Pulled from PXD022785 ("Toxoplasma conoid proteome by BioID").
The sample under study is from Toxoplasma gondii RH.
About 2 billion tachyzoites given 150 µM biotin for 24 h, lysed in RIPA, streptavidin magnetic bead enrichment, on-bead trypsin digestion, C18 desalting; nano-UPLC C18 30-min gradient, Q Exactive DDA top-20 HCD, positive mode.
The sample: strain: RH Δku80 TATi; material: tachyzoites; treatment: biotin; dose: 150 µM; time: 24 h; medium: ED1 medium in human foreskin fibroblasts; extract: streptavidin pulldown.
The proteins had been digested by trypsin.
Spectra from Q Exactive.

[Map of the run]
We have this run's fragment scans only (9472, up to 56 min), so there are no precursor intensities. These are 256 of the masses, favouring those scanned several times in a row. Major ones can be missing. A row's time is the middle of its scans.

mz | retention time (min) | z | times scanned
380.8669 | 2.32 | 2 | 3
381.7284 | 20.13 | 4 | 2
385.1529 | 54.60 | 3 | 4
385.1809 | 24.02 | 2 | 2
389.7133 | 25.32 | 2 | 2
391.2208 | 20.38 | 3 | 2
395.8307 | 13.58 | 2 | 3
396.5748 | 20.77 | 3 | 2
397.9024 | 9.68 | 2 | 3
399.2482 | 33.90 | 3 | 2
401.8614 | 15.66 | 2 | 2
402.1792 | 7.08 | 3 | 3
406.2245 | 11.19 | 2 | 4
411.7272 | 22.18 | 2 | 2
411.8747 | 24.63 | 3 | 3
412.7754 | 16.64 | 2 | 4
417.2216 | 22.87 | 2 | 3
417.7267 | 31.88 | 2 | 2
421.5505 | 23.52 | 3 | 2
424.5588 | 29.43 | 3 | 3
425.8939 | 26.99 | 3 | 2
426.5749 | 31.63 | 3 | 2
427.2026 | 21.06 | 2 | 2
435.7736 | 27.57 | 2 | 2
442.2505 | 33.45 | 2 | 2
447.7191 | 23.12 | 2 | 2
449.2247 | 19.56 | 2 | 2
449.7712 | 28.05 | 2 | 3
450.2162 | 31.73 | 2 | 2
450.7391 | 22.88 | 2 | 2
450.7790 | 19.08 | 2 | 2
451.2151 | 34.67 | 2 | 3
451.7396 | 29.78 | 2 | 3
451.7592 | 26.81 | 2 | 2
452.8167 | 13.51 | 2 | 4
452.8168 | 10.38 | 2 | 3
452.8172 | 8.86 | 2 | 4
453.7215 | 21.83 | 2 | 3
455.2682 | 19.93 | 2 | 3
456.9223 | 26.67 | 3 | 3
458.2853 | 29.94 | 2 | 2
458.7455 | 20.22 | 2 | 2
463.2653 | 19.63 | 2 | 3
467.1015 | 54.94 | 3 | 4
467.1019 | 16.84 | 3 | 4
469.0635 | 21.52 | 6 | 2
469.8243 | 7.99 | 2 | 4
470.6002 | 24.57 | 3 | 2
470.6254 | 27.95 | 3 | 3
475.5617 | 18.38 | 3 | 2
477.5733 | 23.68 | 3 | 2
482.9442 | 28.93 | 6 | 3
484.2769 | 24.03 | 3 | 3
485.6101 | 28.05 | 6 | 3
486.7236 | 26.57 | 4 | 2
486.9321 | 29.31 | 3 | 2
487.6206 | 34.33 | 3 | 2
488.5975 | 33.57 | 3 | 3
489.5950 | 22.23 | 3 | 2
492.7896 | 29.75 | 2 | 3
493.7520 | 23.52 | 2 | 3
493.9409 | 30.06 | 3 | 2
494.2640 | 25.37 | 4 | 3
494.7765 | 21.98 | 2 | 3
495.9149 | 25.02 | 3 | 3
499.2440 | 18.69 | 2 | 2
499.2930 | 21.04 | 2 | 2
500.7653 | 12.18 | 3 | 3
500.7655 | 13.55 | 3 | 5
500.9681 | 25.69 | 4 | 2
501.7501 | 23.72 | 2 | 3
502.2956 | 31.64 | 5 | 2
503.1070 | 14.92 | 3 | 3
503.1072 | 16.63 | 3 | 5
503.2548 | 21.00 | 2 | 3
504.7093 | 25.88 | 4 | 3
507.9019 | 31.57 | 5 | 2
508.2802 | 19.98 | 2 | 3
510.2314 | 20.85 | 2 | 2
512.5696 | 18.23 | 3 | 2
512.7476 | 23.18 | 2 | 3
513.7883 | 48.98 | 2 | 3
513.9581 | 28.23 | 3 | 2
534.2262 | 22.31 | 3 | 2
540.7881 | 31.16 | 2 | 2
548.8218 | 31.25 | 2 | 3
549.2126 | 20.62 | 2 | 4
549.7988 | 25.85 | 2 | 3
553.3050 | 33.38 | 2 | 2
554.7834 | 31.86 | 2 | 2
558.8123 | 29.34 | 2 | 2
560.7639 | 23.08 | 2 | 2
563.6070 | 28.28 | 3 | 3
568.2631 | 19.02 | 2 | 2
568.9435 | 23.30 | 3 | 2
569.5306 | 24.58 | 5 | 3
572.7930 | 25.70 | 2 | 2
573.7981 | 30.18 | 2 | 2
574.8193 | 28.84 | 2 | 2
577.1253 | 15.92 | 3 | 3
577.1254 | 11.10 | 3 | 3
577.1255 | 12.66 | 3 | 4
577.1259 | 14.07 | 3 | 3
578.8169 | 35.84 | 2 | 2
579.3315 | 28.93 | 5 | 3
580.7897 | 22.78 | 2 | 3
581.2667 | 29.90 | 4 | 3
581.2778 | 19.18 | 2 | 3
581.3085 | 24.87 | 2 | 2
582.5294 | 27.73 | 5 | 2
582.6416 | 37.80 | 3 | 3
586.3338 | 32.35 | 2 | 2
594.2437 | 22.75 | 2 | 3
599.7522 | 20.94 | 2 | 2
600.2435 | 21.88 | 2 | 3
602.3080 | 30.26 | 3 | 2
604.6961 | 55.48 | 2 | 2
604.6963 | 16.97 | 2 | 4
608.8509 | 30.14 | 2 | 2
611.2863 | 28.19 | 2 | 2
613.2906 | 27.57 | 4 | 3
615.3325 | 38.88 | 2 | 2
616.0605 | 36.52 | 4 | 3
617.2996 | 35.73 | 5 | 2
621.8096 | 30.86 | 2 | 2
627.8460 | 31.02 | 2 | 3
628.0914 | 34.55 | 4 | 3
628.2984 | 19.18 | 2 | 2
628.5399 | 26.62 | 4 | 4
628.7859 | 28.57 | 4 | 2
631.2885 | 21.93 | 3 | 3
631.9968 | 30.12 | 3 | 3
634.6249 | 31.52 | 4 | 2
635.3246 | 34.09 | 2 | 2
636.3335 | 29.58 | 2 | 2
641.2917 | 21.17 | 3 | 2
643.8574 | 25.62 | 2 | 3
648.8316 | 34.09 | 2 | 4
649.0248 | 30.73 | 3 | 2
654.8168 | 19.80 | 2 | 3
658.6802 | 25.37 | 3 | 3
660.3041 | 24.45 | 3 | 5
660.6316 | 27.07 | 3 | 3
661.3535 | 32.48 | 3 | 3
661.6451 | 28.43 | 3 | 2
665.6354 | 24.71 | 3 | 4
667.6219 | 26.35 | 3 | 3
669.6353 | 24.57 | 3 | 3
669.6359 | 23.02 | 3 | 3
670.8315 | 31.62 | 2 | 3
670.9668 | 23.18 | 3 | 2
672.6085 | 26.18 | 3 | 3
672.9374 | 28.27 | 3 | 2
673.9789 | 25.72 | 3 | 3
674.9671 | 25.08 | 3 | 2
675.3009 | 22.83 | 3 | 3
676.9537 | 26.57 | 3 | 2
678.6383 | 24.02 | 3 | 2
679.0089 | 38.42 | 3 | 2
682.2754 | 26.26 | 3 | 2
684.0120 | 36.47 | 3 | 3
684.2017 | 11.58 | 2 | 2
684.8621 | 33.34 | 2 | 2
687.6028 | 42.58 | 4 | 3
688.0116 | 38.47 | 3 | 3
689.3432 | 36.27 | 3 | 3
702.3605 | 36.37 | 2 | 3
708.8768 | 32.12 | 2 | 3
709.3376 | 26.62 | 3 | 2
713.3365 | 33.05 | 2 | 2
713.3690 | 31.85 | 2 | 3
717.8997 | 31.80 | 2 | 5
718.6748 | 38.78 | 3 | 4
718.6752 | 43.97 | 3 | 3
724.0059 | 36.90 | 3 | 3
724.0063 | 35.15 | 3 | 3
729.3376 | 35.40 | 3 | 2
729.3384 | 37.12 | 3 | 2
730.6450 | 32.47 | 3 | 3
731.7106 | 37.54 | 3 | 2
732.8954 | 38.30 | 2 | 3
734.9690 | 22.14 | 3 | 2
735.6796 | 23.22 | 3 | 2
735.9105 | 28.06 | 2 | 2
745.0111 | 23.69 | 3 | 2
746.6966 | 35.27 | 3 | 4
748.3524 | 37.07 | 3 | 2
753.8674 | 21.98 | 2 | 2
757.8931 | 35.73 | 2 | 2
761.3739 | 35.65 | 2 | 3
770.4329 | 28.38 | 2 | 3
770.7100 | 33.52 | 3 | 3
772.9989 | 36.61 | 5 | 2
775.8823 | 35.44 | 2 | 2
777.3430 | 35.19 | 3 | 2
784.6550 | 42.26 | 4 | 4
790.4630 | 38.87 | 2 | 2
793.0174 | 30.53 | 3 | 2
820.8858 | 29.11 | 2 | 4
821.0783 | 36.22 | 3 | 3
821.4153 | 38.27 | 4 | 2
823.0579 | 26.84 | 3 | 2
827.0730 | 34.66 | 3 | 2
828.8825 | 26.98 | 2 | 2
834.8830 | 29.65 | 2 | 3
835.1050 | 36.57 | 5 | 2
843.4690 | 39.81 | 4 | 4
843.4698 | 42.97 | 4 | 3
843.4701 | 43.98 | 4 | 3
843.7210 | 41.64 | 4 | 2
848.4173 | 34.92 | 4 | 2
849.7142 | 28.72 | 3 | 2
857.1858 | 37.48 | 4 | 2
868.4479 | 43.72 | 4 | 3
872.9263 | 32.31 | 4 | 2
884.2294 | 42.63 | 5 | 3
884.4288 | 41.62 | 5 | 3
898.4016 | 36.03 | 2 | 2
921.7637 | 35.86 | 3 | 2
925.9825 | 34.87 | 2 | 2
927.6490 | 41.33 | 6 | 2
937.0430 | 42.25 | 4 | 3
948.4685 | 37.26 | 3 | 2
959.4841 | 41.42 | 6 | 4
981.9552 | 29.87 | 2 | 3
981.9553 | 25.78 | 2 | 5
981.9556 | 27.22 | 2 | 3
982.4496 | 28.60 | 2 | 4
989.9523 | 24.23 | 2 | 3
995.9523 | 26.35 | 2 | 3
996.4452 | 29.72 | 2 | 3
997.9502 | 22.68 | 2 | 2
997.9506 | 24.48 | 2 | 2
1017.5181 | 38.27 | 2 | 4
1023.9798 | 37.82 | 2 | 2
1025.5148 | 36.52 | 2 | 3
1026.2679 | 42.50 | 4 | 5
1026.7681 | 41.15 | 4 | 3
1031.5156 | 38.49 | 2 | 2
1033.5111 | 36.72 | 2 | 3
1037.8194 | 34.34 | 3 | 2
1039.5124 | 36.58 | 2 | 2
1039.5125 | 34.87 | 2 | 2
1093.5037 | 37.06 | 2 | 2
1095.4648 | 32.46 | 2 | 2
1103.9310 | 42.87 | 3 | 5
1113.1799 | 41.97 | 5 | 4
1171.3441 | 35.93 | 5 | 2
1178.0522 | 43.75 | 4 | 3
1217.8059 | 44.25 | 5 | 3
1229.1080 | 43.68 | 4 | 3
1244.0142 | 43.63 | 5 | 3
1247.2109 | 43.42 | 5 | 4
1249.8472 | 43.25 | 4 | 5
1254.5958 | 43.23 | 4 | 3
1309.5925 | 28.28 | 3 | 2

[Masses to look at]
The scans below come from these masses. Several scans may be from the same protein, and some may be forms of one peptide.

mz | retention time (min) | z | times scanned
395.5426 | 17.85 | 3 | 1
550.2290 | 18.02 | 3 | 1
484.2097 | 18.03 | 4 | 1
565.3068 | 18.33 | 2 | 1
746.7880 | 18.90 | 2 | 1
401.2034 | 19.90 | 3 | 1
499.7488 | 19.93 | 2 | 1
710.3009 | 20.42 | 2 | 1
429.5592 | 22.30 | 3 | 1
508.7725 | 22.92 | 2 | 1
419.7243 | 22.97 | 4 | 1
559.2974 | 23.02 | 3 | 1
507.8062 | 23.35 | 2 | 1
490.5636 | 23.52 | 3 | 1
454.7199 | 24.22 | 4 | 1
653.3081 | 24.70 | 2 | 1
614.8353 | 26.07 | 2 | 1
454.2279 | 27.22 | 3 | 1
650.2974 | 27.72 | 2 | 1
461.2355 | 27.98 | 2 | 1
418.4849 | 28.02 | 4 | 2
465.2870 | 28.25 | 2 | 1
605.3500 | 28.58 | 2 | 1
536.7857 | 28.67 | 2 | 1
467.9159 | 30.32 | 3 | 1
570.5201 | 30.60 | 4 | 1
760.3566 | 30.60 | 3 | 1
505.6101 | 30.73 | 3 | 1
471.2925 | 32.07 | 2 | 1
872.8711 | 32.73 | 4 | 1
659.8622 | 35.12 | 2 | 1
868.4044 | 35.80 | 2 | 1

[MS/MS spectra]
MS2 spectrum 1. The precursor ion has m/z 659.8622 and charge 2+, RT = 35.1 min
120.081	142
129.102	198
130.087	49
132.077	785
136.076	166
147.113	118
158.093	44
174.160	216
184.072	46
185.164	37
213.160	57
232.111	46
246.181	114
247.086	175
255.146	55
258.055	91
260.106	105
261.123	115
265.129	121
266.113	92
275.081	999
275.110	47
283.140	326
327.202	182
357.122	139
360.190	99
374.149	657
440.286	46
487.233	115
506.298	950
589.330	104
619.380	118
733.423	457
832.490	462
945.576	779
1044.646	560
Annotation:
147.113,y1+ +K
246.181,y2+ +V
506.298,y4+ +PY
619.380,y5+ +L
733.423,y6+ +N
832.490,y7+ +V
945.576,y8+ +L
1044.646,y9+ +V
275.081,b2+ +NC(cam)
374.149,b3+ +V
487.233,b4+ +L
129.102,y1-H2O+
130.087,y1-NH3+
258.055,b2-NH3+
357.122,b3-NH3+
247.086,a2+
185.164,internal VL-CO
213.160,internal VL
232.111,internal C(cam)V-CO
260.106,internal C(cam)V
261.123,internal PY
327.202,internal LVN
360.190,internal PYV
440.286,internal LVNL
136.076,imm. Y
Shortlist: {"NC(cam)VLVNLPYVK": 0.99}

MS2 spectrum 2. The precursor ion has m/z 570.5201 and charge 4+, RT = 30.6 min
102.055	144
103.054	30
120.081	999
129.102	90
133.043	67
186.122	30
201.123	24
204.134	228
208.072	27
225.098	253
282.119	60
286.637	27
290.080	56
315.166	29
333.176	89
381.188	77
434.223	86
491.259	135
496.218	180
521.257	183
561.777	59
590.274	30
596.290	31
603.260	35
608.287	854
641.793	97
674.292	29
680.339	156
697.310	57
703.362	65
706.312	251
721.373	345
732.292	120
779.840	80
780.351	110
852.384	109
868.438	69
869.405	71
Annotation:
204.134,y2+ +GK
333.176,y3+ +E
434.223,y4+ +T
521.257,y5+ +S
608.287,y6+ +S
721.373,y7+ +L
868.438,y8+ +F
225.098,b2+ +SH
282.119,b3+ +G
381.188,b4+ +V
496.218,b5+ +D
680.339,b7+ +IA
852.384,b9+ +GD
561.777,b12++ +KAA
641.793,b13++ +C(cam)
706.312,b14++ +E
129.102,y1-H2O+
186.122,y2-H2O+
315.166,y3-H2O+
590.274,y6-H2O+
703.362,y7-H2O+
697.310,b14-H2O++
201.123,internal LS
290.080,internal C(cam)E
102.055,imm. E
120.081,imm. F
133.043,imm. C(cam)
Shortlist: {"SHGVDIAGDKAAC(cam)EFLSSTEGK": 0.99}

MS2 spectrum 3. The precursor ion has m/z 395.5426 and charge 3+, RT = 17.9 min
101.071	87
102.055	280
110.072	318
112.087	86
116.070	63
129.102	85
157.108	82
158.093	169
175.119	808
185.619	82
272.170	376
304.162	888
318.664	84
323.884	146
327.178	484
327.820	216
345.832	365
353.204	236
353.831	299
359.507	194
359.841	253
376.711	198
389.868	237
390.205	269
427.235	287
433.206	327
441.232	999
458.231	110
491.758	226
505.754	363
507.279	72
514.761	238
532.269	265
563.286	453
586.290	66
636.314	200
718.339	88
Annotation:
175.119,y1+ +R
304.162,y2+ +E
433.206,y3+ +E
532.269,y4+ +V
718.339,y6+ +GE
514.761,y9++ +RGP
157.108,b2++ +RR
185.619,b3++ +G
327.178,b6++ +PGE
376.711,b7++ +V
441.232,b8++ +E
505.754,b9++ +E
158.093,y1-NH3+
353.204,b3-NH3+
507.279,b5-NH3+
636.314,b6-NH3+
318.664,b6-NH3++
389.868,p-NH3+++
102.055,imm. E
112.087,imm. R-NH3
390.205,p-NH3+++ isotope
Shortlist: {"RRGPGEVEER": 0.99}

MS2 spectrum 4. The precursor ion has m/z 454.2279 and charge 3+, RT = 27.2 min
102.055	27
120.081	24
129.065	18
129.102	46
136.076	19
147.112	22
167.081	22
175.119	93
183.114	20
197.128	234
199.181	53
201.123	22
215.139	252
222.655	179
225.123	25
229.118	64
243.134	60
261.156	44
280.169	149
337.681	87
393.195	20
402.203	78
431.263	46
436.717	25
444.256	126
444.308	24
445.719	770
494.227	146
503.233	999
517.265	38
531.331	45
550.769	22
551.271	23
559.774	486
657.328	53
Annotation:
175.119,y1+ +R
444.308,y3+ +LR
222.655,y3++
280.169,y4++ +D
337.681,y5++ +D
402.203,y6++ +E
445.719,y7++ +S
503.233,y8++ +D
559.774,y9++ +L
243.134,b2+ +EL
657.328,y5-NH3+
393.195,y6-H2O++
436.717,y7-H2O++
494.227,y8-H2O++
550.769,y9-H2O++
225.123,b2-H2O+
102.055,a1+
215.139,a2+
201.123,internal LD-CO
229.118,internal LD
551.271,y9-H2O++ isotope
Shortlist: {"ELLDSEDDLRR": 0.99}

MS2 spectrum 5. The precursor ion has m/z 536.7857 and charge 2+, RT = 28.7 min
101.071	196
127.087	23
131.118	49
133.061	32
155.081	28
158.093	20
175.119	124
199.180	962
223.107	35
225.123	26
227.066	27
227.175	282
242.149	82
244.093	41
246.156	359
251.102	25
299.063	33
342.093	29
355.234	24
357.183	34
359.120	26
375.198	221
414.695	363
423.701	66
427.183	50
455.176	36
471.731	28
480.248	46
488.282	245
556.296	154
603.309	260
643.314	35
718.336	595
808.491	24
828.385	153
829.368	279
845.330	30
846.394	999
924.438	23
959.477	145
Annotation:
175.119,y1+ +R
246.156,y2+ +A
375.198,y3+ +E
488.282,y4+ +L
603.309,y5+ +D
718.336,y6+ +D
846.394,y7+ +Q
423.701,y7++
959.477,y8+ +L
480.248,y8++
227.175,b2+ +LL
355.234,b3+ +Q
158.093,y1-NH3+
357.183,y3-H2O+
828.385,y7-H2O+
829.368,y7-NH3+
414.695,y7-H2O++
471.731,y8-NH3++
199.180,a2+
242.149,internal LQ
244.093,internal QD
359.120,internal QDD
101.071,imm. Q
Shortlist: {"LLQDDLEAR": 0.99}

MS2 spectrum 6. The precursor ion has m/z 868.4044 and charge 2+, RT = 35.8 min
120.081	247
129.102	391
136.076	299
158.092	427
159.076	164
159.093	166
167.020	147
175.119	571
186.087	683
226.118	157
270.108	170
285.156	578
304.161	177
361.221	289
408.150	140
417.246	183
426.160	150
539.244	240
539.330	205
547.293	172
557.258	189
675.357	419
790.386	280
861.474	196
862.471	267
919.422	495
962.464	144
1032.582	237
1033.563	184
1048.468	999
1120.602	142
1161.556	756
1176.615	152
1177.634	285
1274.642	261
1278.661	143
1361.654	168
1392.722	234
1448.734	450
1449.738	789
Annotation:
175.119,y1+ +R
361.221,y3+ +SV
547.293,y4+ +W
675.357,y6+ +GA
790.386,y7+ +D
919.422,y8+ +E
1048.468,y9+ +E
1161.556,y10+ +L
1274.642,y11+ +L
1361.654,y12+ +S
158.092,y1-NH3+
270.108,b3-H2O+
557.258,b6-H2O+
159.076,internal SA
159.093,imm. W
Shortlist: {"ESASSLLEEDGAWSVR": 0.90}

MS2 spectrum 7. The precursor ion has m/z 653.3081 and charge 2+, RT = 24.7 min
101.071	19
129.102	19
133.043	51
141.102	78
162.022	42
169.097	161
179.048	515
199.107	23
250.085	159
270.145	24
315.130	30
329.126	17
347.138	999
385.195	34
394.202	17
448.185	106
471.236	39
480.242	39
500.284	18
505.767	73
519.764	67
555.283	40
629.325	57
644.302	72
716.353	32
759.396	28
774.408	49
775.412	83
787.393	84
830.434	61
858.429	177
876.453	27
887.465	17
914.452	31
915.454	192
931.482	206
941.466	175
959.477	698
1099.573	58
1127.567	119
Annotation:
179.048,y1+ +C(cam)
250.085,y2+ +A
347.138,y3+ +P
448.185,y4+ +T
500.284,b4+
629.325,b5+ +E
716.353,b6+ +S
787.393,b7+ +A
394.202,b7++
858.429,b8+ +A
959.477,b9+ +T
480.242,b9++
1127.567,b11+ +PA
329.126,y3-H2O+
385.195,b7-H2O++
941.466,b9-H2O+
471.236,b9-H2O++
519.764,b10-H2O++
555.283,b11-H2O++
759.396,a7+
830.434,a8+
931.482,a9+
1099.573,a11+
644.302,p-H2O++
141.102,internal PA-CO
169.097,internal PA
199.107,internal TP
270.145,internal ATP
133.043,imm. C(cam)
Shortlist: {"RETLESAATPAC(cam)": 0.99}

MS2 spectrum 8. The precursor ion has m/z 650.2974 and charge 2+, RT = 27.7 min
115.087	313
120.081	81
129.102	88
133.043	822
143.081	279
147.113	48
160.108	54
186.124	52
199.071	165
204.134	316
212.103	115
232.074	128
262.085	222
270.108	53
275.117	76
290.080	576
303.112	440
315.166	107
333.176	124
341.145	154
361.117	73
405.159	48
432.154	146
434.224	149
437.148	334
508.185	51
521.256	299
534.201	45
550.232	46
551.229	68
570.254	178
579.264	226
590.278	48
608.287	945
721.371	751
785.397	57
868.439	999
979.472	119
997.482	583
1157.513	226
Relative to scan 2, the neutral mass is about 979.47 Da lighter. Shared peaks include that scan's y2+, y3+, y4+, y5+, y6+, y7+ and y8+.
Annotation:
147.113,y1+ +K
204.134,y2+ +G
333.176,y3+ +E
434.224,y4+ +T
521.256,y5+ +S
608.287,y6+ +S
721.371,y7+ +L
868.439,y8+ +F
997.482,y9+ +E
1157.513,y10+ +C(cam)
579.264,y10++
143.081,b2+ +AA
303.112,b3+ +C(cam)
432.154,b4+ +E
129.102,y1-H2O+
186.124,y2-H2O+
315.166,y3-H2O+
590.278,y6-H2O+
979.472,y9-H2O+
570.254,y10-H2O++
115.087,a2+
275.117,a3+
232.074,internal AC(cam)
262.085,internal C(cam)E-CO
290.080,internal C(cam)E
361.117,internal AC(cam)E
405.159,internal SSTE
437.148,internal C(cam)EF
508.185,internal AC(cam)EF
550.232,internal C(cam)EFL
120.081,imm. F
133.043,imm. C(cam)
Shortlist: {"AAC(cam)EFLSSTEGK": 0.99}

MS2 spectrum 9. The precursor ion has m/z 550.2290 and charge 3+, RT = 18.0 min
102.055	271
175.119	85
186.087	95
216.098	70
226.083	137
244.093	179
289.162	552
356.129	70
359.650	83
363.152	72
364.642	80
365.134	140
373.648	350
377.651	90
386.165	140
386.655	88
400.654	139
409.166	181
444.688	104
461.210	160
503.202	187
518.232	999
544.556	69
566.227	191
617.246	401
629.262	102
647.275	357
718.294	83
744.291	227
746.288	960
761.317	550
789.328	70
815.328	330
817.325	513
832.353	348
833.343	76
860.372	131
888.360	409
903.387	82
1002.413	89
Annotation:
175.119,y1+ +R
289.162,y2+ +N
461.210,y4+ +GD
518.232,y5+ +G
647.275,y6+ +E
761.317,y7+ +N
832.353,y8+ +A
903.387,y9+ +A
503.202,b4+
617.246,b5+ +N
746.288,b6+ +E
373.648,b6++
817.325,b7+ +A
409.166,b7++
888.360,b8+ +A
444.688,b8++
1002.413,b9+ +N
566.227,b10++ +E
629.262,y6-H2O+
744.291,y7-NH3+
815.328,y8-NH3+
364.642,b6-H2O++
365.134,b6-NH3++
400.654,b7-NH3++
718.294,a6+
789.328,a7+
860.372,a8+
544.556,p-NH3+++
186.087,internal AN
216.098,internal EN-CO
226.083,internal EN-H2O
244.093,internal EN
386.165,internal NEAA
102.055,imm. E
Shortlist: {"RC(cam)GENEAANEGGDNR": 0.99}

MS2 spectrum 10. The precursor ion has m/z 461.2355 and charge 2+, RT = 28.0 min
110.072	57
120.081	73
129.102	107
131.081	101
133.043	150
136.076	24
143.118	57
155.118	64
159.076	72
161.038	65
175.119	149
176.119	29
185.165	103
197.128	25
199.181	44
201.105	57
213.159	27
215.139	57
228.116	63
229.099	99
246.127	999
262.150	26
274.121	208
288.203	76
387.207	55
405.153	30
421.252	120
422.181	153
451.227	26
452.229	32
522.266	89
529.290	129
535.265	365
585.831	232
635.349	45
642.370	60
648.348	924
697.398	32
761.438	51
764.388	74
Annotation:
175.119,y1+ +R
262.150,y2+ +S
422.181,y3+ +C(cam)
535.265,y4+ +L
648.348,y5+ +L
761.438,y6+ +I
274.121,b2+ +C(cam)I
387.207,b3+ +L
405.153,y3-NH3+
133.043,a1+
246.127,a2+
452.229,p-H2O++
Shortlist: {"C(cam)ILLC(cam)SR": 0.99}

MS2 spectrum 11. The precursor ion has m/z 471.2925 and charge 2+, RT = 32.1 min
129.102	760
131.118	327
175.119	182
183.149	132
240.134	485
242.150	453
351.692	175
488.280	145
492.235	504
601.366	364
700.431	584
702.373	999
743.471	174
Annotation:
175.119,y1+ +R
488.280,y4+ +EIA
601.366,y5+ +L
700.431,y6+ +V
242.150,b2+ +LQ
Shortlist: {"LQVLEIAR": 0.99}

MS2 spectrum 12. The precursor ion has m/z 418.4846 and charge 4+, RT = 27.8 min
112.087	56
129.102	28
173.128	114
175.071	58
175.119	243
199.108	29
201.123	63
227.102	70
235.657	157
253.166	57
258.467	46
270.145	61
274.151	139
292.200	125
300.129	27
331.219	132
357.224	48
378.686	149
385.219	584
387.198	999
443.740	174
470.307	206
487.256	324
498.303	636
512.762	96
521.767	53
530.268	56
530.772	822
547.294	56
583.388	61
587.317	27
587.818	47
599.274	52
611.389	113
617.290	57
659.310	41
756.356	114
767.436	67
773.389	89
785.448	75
Annotation:
175.119,y1+ +R
331.219,y2+ +R
547.294,y4+ +SE
274.151,y4++
773.389,y6+ +PE
387.198,y6++
258.467,y6+++
443.740,y7++ +L
487.256,y8++ +S
530.772,y9++ +S
587.317,y10++ +L
385.219,b3+ +IRD
498.303,b4+ +I
611.389,b5+ +L
785.448,b7+ +SS
530.268,y4-NH3+
659.310,y5-NH3+
756.356,y6-NH3+
378.686,y6-NH3++
521.767,y9-H2O++
253.166,b2-NH3+
767.436,b7-H2O+
357.224,a3+
470.307,a4+
583.388,a5+
173.128,internal LS-CO
175.071,internal SS
199.108,internal PE-CO
201.123,internal LS
227.102,internal PE
599.274,internal PESER
112.087,imm. R-NH3
Shortlist: {"IRDILSSLPESERR": 0.99}

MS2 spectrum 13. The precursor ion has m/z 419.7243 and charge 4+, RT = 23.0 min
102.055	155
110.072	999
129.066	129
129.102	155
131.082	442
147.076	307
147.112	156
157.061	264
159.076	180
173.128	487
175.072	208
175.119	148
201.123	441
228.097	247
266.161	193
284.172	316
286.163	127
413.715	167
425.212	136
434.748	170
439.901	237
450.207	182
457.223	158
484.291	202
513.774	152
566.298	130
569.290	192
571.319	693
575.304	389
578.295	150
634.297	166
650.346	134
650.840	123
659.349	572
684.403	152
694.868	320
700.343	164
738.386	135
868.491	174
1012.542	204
Annotation:
147.112,y1+ +K
284.172,y2+ +H
484.291,y4+ +SL
571.319,y5+ +S
286.163,y5++
684.403,y6+ +L
868.491,y8+ +PS
434.748,y8++
1012.542,y10+ +GS
575.304,y11++ +H
659.349,y13++ +PA
439.901,y13+++
694.868,y14++ +A
738.386,y15++ +S
201.123,b2+ +LS
129.102,y1-H2O+
266.161,y2-H2O+
566.298,y11-H2O++
650.346,y13-H2O++
650.840,y13-NH3++
173.128,a2+
131.082,internal SA-CO
147.076,internal SS-CO
157.061,internal SS-H2O
159.076,internal SA
175.072,internal SS
425.212,internal SSLH
450.207,internal PAHGS
110.072,imm. H
Shortlist: {"LSSAPAHGSPSLSSLHK": 0.99}

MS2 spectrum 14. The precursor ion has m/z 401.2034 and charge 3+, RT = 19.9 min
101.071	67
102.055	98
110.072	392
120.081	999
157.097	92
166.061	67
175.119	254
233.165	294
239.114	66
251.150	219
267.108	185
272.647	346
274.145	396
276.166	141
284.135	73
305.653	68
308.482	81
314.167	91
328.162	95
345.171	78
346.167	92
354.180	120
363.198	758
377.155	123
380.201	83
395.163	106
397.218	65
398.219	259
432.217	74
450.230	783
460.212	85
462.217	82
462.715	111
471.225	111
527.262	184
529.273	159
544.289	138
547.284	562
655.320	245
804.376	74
Annotation:
175.119,y1+ +R
276.166,y2+ +T
363.198,y3+ +S
450.230,y4+ +S
547.284,y5+ +P
274.145,y5++
471.225,y8++ +HEQ
398.219,b3+ +FIH
527.262,b4+ +E
655.320,b5+ +Q
328.162,b5++
432.217,y4-H2O+
529.273,y5-H2O+
462.217,y8-H2O++
462.715,y8-NH3++
233.165,a2+
239.114,internal HE-CO
251.150,internal IH
267.108,internal HE
101.071,imm. Q
102.055,imm. E
110.072,imm. H
120.081,imm. F
Shortlist: {"FIHEQPSSTR": 0.99}

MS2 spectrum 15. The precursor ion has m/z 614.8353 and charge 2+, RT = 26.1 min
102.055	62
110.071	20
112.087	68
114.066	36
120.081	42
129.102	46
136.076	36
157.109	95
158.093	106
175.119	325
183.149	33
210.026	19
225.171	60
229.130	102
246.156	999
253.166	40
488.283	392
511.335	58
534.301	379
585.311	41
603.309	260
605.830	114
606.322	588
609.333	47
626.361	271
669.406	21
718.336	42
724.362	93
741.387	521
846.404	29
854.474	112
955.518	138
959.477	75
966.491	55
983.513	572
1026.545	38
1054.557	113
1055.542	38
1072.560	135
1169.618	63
Compared with scan 5, this peptide measures about 156.10 Da heavier. The peaks in common include scan 5's y1+, y2+, y4+, y5+, y6+ and y8+. Shifted by that mass: scan 5's b3+ to 511.335 (b4+ here).
Annotation:
175.119,y1+ +R
246.156,y2+ +A
488.283,y4+ +LE
603.309,y5+ +D
718.336,y6+ +D
959.477,y8+ +LQ
1072.560,y9+ +L
511.335,b4+
626.361,b5+ +D
741.387,b6+ +D
854.474,b7+ +L
983.513,b8+ +E
1054.557,b9+ +A
157.109,y1-H2O+
158.093,y1-NH3+
229.130,y2-NH3+
1055.542,y9-NH3+
253.166,b2-NH3+
609.333,b5-NH3+
724.362,b6-NH3+
966.491,b8-NH3+
955.518,a8+
605.830,p-H2O++
606.322,p-NH3++
102.055,imm. E
112.087,imm. R-NH3
Shortlist: {"RLLQDDLEAR": 0.99}

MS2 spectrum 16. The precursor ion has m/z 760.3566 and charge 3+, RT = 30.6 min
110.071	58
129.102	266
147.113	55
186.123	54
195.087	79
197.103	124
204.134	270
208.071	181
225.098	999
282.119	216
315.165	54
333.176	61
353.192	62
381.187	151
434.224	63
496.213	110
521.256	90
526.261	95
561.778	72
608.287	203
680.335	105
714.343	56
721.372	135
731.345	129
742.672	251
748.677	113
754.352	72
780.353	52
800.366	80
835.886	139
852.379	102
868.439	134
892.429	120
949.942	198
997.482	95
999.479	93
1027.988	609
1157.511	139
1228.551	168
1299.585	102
The same neutral mass as scan 2, at another charge and at about the same time. Shared peaks include that scan's b12++, y2+, y3+, y4+, y5+, y6+, y7+ and y8+.
Annotation:
147.113,y1+ +K
204.134,y2+ +G
333.176,y3+ +E
434.224,y4+ +T
521.256,y5+ +S
608.287,y6+ +S
721.372,y7+ +L
868.439,y8+ +F
997.482,y9+ +E
1157.511,y10+ +C(cam)
1228.551,y11+ +A
1299.585,y12+ +A
714.343,y13++ +K
800.366,y15++ +GD
835.886,y16++ +A
892.429,y17++ +I
949.942,y18++ +D
999.479,y19++ +V
1027.988,y20++ +G
731.345,y21+++ +H
225.098,b2+ +SH
282.119,b3+ +G
381.187,b4+ +V
496.213,b5+ +D
680.335,b7+ +IA
852.379,b9+ +GD
526.261,b11++ +KA
561.778,b12++ +A
129.102,y1-H2O+
186.123,y2-H2O+
315.165,y3-H2O+
197.103,a2+
353.192,a4+
754.352,p-H2O+++
195.087,internal HG
110.071,imm. H
Shortlist: {"SHGVDIAGDKAAC(cam)EFLSSTEGK": 0.99}

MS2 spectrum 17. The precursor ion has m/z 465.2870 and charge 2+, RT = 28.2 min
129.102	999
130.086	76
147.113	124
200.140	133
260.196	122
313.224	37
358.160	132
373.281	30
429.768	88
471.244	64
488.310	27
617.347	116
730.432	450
Annotation:
147.113,y1+ +K
260.196,y2+ +L
373.281,y3+ +L
488.310,y4+ +D
617.347,y5+ +E
730.432,y6+ +I
429.768,y7++ +K
200.140,b2+ +AK
313.224,b3+ +I
129.102,y1-H2O+
130.086,y1-NH3+
358.160,internal IED
471.244,internal IEDL
Shortlist: {"AKIEDLLK": 0.99}

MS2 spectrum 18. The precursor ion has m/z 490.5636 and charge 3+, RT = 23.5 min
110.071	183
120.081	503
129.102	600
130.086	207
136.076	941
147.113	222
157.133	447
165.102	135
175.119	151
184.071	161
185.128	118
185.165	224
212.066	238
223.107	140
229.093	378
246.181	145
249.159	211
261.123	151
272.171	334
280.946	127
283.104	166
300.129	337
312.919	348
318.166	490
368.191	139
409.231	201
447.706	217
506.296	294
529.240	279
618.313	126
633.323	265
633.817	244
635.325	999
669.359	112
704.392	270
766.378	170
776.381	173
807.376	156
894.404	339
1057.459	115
Annotation:
175.119,y1+ +R
272.171,y2+ +P
409.231,y3+ +H
635.325,y5+ +PE
318.166,y5++
807.376,y7+ +GD
894.404,y8+ +S
447.706,y8++
1057.459,y9+ +Y
529.240,y9++
229.093,b2+ +NN
300.129,b3+ +A
212.066,b2-NH3+
283.104,b3-NH3+
157.133,internal AL-CO
185.128,internal AL
110.071,imm. H
136.076,imm. Y
Shortlist: {"NNALYSGDPEHPR": 0.99}

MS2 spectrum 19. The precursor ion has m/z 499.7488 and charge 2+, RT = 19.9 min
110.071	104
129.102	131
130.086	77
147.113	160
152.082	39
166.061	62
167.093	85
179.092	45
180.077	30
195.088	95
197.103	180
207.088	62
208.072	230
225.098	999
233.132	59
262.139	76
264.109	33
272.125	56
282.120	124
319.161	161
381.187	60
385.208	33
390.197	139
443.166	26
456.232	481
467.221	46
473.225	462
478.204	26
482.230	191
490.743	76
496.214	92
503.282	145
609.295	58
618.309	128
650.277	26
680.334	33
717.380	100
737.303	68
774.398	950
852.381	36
Compared with scan 16, this peptide measures about 1280.56 Da lighter. The peaks in common include scan 16's b2+, b3+, b4+, b5+, b7+, b9+ and y1+.
Annotation:
147.113,y1+ +K
262.139,y2+ +D
319.161,y3+ +G
390.197,y4+ +A
503.282,y5+ +I
618.309,y6+ +D
717.380,y7+ +V
774.398,y8+ +G
456.232,y9++ +H
225.098,b2+ +SH
282.120,b3+ +G
381.187,b4+ +V
496.214,b5+ +D
609.295,b6+ +I
680.334,b7+ +A
852.381,b9+ +GD
129.102,y1-H2O+
130.086,y1-NH3+
207.088,b2-H2O+
264.109,b3-H2O+
478.204,b5-H2O+
197.103,a2+
490.743,p-H2O++
167.093,internal HG-CO
195.088,internal HG
272.125,internal GVD
385.208,internal GVDI
110.071,imm. H
Shortlist: {"SHGVDIAGDK": 0.99}

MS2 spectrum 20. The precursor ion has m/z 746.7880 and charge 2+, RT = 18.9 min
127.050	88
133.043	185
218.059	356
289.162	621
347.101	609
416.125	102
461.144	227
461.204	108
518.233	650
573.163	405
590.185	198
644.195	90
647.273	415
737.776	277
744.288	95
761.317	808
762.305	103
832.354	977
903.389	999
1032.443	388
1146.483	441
Compared with scan 9, the neutral mass is about 156.10 Da lighter. The peaks in common include that scan's y2+, y4+, y5+, y6+, y7+, y8+ and y9+. Moved by the same mass: scan 9's b4+ to 347.101 (b3+ here), b5+ to 461.144 (b4+ here), b6+ to 590.185 (b5+ here).
Annotation:
289.162,y2+ +NR
461.204,y4+ +GD
518.233,y5+ +G
647.273,y6+ +E
761.317,y7+ +N
832.354,y8+ +A
903.389,y9+ +A
1032.443,y10+ +E
1146.483,y11+ +N
218.059,b2+ +C(cam)G
347.101,b3+ +E
461.144,b4+ +N
590.185,b5+ +E
744.288,y7-NH3+
573.163,b5-NH3+
644.195,b6-NH3+
133.043,a1+
737.776,p-H2O++
Shortlist: {"C(cam)GENEAANEGGDNR": 0.99}

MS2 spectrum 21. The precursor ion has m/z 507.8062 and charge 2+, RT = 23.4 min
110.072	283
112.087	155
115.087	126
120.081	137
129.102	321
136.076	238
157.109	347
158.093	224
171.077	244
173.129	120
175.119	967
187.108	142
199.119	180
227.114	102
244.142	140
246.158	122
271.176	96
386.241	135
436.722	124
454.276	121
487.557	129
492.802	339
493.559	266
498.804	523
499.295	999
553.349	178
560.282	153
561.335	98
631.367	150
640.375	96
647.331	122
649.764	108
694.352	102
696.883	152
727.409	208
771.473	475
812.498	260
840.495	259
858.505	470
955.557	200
Annotation:
175.119,y1+ +R
561.335,y5+
771.473,y7+ +PL
386.241,y7++
858.505,y8+ +S
244.142,b2+ +RS
454.276,b4+ +PL
553.349,b5+ +V
640.375,b6+ +S
727.409,b7+ +S
840.495,b8+ +L
157.109,y1-H2O+
158.093,y1-NH3+
271.176,y2-NH3+
227.114,b2-NH3+
812.498,a8+
498.804,p-H2O++
499.295,p-NH3++
187.108,internal VS
112.087,imm. R-NH3
Shortlist: {"RSPLVSSLR": 0.99}

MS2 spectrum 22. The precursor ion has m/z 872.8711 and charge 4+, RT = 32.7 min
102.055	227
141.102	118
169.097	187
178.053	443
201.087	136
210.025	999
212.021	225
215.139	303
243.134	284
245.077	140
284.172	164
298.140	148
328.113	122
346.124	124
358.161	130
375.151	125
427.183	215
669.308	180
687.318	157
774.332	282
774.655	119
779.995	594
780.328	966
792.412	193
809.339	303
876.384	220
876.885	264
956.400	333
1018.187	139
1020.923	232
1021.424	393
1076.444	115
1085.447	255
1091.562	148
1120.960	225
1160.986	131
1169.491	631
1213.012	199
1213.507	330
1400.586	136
Annotation:
284.172,y2+ +HK
774.332,y12++
876.384,y14++ +GF
956.400,y15++ +C(cam)
1020.923,y16++ +E
1085.447,y17++ +E
1120.960,y18++ +A
1169.491,y19++ +P
779.995,y19+++
1213.012,y20++ +S
243.134,b2+ +LE
358.161,b3+ +D
687.318,b6+ +ETV
1076.444,y17-H2O++
1160.986,y19-NH3++
669.308,b6-H2O+
215.139,a2+
141.102,internal PA-CO
169.097,internal PA
201.087,internal AE
245.077,internal ED
298.140,internal PAE
328.113,internal DET-H2O
346.124,internal DET
375.151,internal SSAE
427.183,internal PAEE
102.055,imm. E
780.328,y19+++ isotope
876.885,y14++ isotope
1021.424,y16++ isotope
1213.507,y20++ isotope
Shortlist: {"LEDETVSSAESPAEEC(cam)GFFWGEEKDENEHK at M+3": 0.90}

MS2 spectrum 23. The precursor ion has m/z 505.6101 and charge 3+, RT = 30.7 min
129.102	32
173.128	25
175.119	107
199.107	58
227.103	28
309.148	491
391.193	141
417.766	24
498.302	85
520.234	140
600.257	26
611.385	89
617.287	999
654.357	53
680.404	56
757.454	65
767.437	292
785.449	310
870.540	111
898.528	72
Relative to scan 12, this peptide measures about 156.10 Da lighter. Recurring here: scan 12's b4+, b5+, b7+ and y1+. Shifted by that mass, divided by the ion's charge: scan 12's y4+ to 391.193 (y3+ here), y6+ to 617.287 (y5+ here), y6++ to 309.148 (y5++ here).
Annotation:
175.119,y1+ +R
391.193,y3+ +SE
520.234,y4+ +E
617.287,y5+ +P
309.148,y5++
498.302,b4+
611.385,b5+ +L
785.449,b7+ +SS
898.528,b8+ +L
600.257,y5-NH3+
680.404,b6-H2O+
767.437,b7-H2O+
757.454,a7+
870.540,a8+
199.107,internal PE-CO
227.103,internal PE
Shortlist: {"IRDILSSLPESER": 0.99}

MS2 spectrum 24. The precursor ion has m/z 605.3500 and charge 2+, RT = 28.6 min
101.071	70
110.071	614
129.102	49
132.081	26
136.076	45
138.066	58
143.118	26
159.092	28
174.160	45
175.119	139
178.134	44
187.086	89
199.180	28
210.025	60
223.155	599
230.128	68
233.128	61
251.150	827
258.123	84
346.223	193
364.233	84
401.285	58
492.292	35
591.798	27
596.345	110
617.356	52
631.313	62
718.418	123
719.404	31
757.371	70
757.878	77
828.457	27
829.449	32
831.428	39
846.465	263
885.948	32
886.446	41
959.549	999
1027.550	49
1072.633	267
Annotation:
175.119,y1+ +R
401.285,y3+ +LL
617.356,y5+ +SE
846.465,y7+ +QT
959.549,y8+ +L
1072.633,y9+ +L
251.150,b2+ +HL
364.233,b3+ +L
492.292,b4+ +Q
828.457,y7-H2O+
346.223,b3-H2O+
223.155,a2+
596.345,p-H2O++
101.071,imm. Q
110.071,imm. H
Shortlist: {"HLLQTSELLR": 0.99}

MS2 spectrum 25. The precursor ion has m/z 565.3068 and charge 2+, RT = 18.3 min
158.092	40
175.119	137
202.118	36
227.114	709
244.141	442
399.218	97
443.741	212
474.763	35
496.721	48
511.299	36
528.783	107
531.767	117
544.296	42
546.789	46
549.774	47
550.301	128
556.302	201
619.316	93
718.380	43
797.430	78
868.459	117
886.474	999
Annotation:
175.119,y1+ +R
619.316,y6+
718.380,y7+ +V
886.474,y9+ +PA
443.741,y9++
244.141,b2+ +SR
511.299,b5+ +PAV
797.430,b8+ +SQA
399.218,b8++
868.459,b9+ +A
158.092,y1-NH3+
227.114,b2-NH3+
556.302,p-H2O++
Shortlist: {"SRPAVSQAASR": 0.99}

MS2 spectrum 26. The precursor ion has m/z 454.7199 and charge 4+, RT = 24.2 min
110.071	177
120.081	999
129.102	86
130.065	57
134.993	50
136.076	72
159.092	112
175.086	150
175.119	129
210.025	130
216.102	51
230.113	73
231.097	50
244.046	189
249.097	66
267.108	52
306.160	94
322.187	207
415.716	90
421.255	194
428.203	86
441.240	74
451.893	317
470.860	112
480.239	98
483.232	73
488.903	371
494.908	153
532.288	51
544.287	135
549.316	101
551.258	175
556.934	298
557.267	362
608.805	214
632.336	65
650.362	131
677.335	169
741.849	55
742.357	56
Annotation:
175.119,y1+ +R
415.716,y6++
480.239,y7++ +E
544.287,y8++ +K
608.805,y9++ +E
677.335,y10++ +H
451.893,y10+++
741.849,y11++ +E
494.908,y11+++
556.934,y12+++ +W
306.160,a2+
249.097,internal EH-H2O
267.108,internal EH
110.071,imm. H
120.081,imm. F
159.092,imm. W
557.267,y12+++ isotope
742.357,y11++ isotope
Shortlist: {"FWEHEKEWERPSR": 0.99}

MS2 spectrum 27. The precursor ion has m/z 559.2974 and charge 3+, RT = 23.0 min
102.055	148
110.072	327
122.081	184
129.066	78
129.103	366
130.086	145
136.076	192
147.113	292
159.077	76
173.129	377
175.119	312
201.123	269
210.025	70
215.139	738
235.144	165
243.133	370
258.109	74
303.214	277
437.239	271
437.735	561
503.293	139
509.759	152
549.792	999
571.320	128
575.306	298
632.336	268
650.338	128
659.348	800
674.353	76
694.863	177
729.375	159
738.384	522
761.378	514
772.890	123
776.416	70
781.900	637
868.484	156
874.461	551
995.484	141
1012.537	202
The same neutral mass as scan 13, in a different charge state and at about the same time. Shared peaks include scan 13's y1+, y5+, y8+, y10+, y11++, y13++, y14++ and y15++.
Annotation:
147.113,y1+ +K
571.320,y5+
868.484,y8+ +PSL
1012.537,y10+ +GS
575.306,y11++ +H
659.348,y13++ +PA
694.863,y14++ +A
738.384,y15++ +S
781.900,y16++ +S
201.123,b2+ +LS
129.103,y1-H2O+
130.086,y1-NH3+
650.338,y13-H2O++
729.375,y15-H2O++
772.890,y16-H2O++
173.129,a2+
159.077,internal SA
110.072,imm. H
Shortlist: {"LSSAPAHGSPSLSSLHK": 0.99}

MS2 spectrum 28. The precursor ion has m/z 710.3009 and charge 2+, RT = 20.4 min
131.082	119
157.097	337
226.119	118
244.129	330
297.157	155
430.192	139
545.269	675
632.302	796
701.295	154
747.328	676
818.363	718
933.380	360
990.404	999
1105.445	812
Annotation:
545.269,y5+
632.302,y6+ +S
747.328,y7+ +D
818.363,y8+ +A
933.380,y9+ +D
990.404,y10+ +G
1105.445,y11+ +D
157.097,b2+ +VG
244.129,b3+ +S
430.192,b5+ +AD
226.119,b3-H2O+
297.157,b4-H2O+
701.295,p-H2O++
Shortlist: {"VGSADGDADSPEGSR": 0.99}

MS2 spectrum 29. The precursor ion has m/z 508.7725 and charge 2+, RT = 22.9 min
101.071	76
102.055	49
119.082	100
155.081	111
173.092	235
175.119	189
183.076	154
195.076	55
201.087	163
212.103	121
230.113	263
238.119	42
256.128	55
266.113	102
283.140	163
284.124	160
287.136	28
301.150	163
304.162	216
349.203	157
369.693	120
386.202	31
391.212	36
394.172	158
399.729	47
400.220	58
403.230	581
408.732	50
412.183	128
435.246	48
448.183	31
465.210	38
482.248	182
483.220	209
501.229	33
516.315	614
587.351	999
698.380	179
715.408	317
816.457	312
Annotation:
175.119,y1+ +R
304.162,y2+ +E
403.230,y3+ +V
516.315,y4+ +I
587.351,y5+ +A
715.408,y6+ +Q
816.457,y7+ +T
408.732,y7++
201.087,b2+ +EA
501.229,b5+ +TQA
287.136,y2-NH3+
386.202,y3-NH3+
698.380,y6-NH3+
349.203,y6-H2O++
399.729,y7-H2O++
400.220,y7-NH3++
435.246,y8-H2O++
183.076,b2-H2O+
284.124,b3-H2O+
412.183,b4-H2O+
483.220,b5-H2O+
102.055,a1+
173.092,a2+
212.103,internal TQ-H2O
230.113,internal TQ
283.140,internal ATQ-H2O
301.150,internal ATQ
101.071,imm. Q
Shortlist: {"EATQAIVER": 0.99}

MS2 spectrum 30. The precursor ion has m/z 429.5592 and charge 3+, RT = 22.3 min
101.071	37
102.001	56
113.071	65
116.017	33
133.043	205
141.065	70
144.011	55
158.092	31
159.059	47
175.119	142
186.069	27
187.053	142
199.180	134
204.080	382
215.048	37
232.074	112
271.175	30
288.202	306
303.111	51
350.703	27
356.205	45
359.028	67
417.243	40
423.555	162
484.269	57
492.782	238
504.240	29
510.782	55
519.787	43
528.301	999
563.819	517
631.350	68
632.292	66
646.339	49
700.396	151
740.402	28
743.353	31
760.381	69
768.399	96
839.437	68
Annotation:
175.119,y1+ +R
288.202,y2+ +L
417.243,y3+ +E
700.396,y6+ +PSV
350.703,y6++
492.782,y8++ +QR
528.301,y9++ +A
563.819,y10++ +A
232.074,b2+ +C(cam)A
303.111,b3+ +A
158.092,y1-NH3+
271.175,y2-NH3+
484.269,y8-NH3++
519.787,y9-NH3++
133.043,a1+
204.080,a2+
423.555,p-H2O+++
356.205,internal AQR
101.071,imm. Q
Shortlist: {"C(cam)AAQRPSVELR": 0.99}

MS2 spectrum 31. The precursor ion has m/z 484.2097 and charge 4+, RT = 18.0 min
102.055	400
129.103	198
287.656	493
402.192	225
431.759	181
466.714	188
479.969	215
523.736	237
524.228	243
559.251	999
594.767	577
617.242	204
Annotation:
287.656,y4++
402.192,y7++ +GGD
466.714,y8++ +E
523.736,y9++ +N
559.251,y10++ +A
594.767,y11++ +A
617.242,b5+
102.055,imm. E
Shortlist: {"RC(cam)GENEAANEGGDNRER": 0.90}

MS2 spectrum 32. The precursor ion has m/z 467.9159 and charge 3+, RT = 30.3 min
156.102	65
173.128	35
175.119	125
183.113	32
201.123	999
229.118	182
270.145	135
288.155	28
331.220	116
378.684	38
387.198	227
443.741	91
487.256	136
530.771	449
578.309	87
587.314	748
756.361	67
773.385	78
Relative to scan 12, the neutral mass is about 269.18 Da lighter. The peaks in common include scan 12's y1+, y2+, y6+, y6++, y7++, y8++, y9++ and y10++. Moved by the same mass: that scan's b4+ to 229.118 (b2+ here).
Annotation:
175.119,y1+ +R
331.220,y2+ +R
773.385,y6+
387.198,y6++
443.741,y7++ +L
487.256,y8++ +S
530.771,y9++ +S
587.314,y10++ +L
229.118,b2+ +DI
756.361,y6-NH3+
378.684,y6-NH3++
578.309,y10-H2O++
201.123,a2+
270.145,internal LSS-H2O
288.155,internal LSS
Shortlist: {"DILSSLPESERR": 0.99}

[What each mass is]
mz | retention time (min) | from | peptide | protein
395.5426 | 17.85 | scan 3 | RRGPGEVEER | a variant or close relative of CorA family Mg2+ transporter protein (V4Z508)
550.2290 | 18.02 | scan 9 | RC(cam)GENEAANEGGDNR | CorA family Mg2+ transporter protein (V4Z508)
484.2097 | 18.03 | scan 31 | RC(cam)GENEAANEGGDNRER | CorA family Mg2+ transporter protein (V4Z508)
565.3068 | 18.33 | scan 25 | SRPAVSQAASR | CorA family Mg2+ transporter protein (V4Z508)
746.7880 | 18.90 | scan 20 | C(cam)GENEAANEGGDNR | CorA family Mg2+ transporter protein (V4Z508)
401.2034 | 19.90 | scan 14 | FIHEQPSSTR | CorA family Mg2+ transporter protein (V4Z508)
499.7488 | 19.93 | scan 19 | SHGVDIAGDK | Acetyl-CoA carboxylase ACC1 (A0A7J6KFZ0)
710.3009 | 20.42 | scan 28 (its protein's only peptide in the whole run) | VGSADGDADSPEGSR | Transmembrane protein (A0A0F7UVC8) (rests on one peptide)
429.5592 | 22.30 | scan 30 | C(cam)AAQRPSVELR | CorA family Mg2+ transporter protein (V4Z508)
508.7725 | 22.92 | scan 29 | EATQAIVER | Acetyl-CoA carboxylase ACC1 (A0A7J6KFZ0)
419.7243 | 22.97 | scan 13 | LSSAPAHGSPSLSSLHK | CorA family Mg2+ transporter protein (V4Z508)
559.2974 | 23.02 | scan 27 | LSSAPAHGSPSLSSLHK | CorA family Mg2+ transporter protein (V4Z508)
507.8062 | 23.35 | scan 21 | RSPLVSSLR | CorA family Mg2+ transporter protein (V4Z508)
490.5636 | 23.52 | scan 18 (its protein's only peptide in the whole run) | NNALYSGDPEHPR | Putative transmembrane protein (B9Q1A5) (rests on one peptide)
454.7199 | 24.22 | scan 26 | FWEHEKEWERPSR | CorA family Mg2+ transporter protein (V4Z508)
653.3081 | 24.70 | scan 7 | RETLESAATPAC(cam) | Acetyl-CoA carboxylase ACC1 (A0A7J6KFZ0)
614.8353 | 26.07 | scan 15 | RLLQDDLEAR | Acetyl-CoA carboxylase ACC1 (A0A7J6KFZ0)
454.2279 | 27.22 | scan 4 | ELLDSEDDLRR | CorA family Mg2+ transporter protein (V4Z508)
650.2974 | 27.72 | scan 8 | AAC(cam)EFLSSTEGK | Acetyl-CoA carboxylase ACC1 (A0A7J6KFZ0)
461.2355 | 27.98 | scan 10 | C(cam)ILLC(cam)SR | CorA family Mg2+ transporter protein (V4Z508)
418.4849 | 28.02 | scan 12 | IRDILSSLPESERR | Acetyl-CoA carboxylase ACC1 (A0A7J6KFZ0)
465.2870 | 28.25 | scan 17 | AKIEDLLK | Acetyl-CoA carboxylase ACC1 (A0A7J6KFZ0)
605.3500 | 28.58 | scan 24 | HLLQTSELLR | CorA family Mg2+ transporter protein (V4Z508)
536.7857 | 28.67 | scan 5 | LLQDDLEAR | Acetyl-CoA carboxylase ACC1 (A0A7J6KFZ0)
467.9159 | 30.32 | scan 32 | DILSSLPESERR | Acetyl-CoA carboxylase ACC1 (A0A7J6KFZ0)
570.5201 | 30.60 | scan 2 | SHGVDIAGDKAAC(cam)EFLSSTEGK | Acetyl-CoA carboxylase ACC1 (A0A7J6KFZ0)
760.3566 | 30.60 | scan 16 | SHGVDIAGDKAAC(cam)EFLSSTEGK | Acetyl-CoA carboxylase ACC1 (A0A7J6KFZ0)
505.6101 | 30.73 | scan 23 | IRDILSSLPESER | Acetyl-CoA carboxylase ACC1 (A0A7J6KFZ0)
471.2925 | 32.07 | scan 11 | LQVLEIAR | CorA family Mg2+ transporter protein (V4Z508)
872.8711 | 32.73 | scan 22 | LEDETVSSAESPAEEC(cam)GFFWGEEKDENEHK at M+3 | CorA family Mg2+ transporter protein (V4Z508)
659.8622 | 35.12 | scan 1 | NC(cam)VLVNLPYVK | CorA family Mg2+ transporter protein (V4Z508)
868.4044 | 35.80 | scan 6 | ESASSLLEEDGAWSVR | CorA family Mg2+ transporter protein (V4Z508)

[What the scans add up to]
- Scans 1, 3, 4, 6, 9, 10, 11, 13, 14, 20, 21, 22, 24, 25, 26, 27, 30 and 31: 17 peptides of CorA family Mg2+ transporter protein (BN1205_106610, V4Z508) or of its close relatives.
- Scans 2, 5, 7, 8, 12, 15, 16, 17, 19, 23, 29 and 32: 11 peptides of Acetyl-CoA carboxylase ACC1 (TGRH88_000360, A0A7J6KFZ0). These scans cover residues 2504-2513, 2528-2566 and 2576-2600 of its 2600 residues.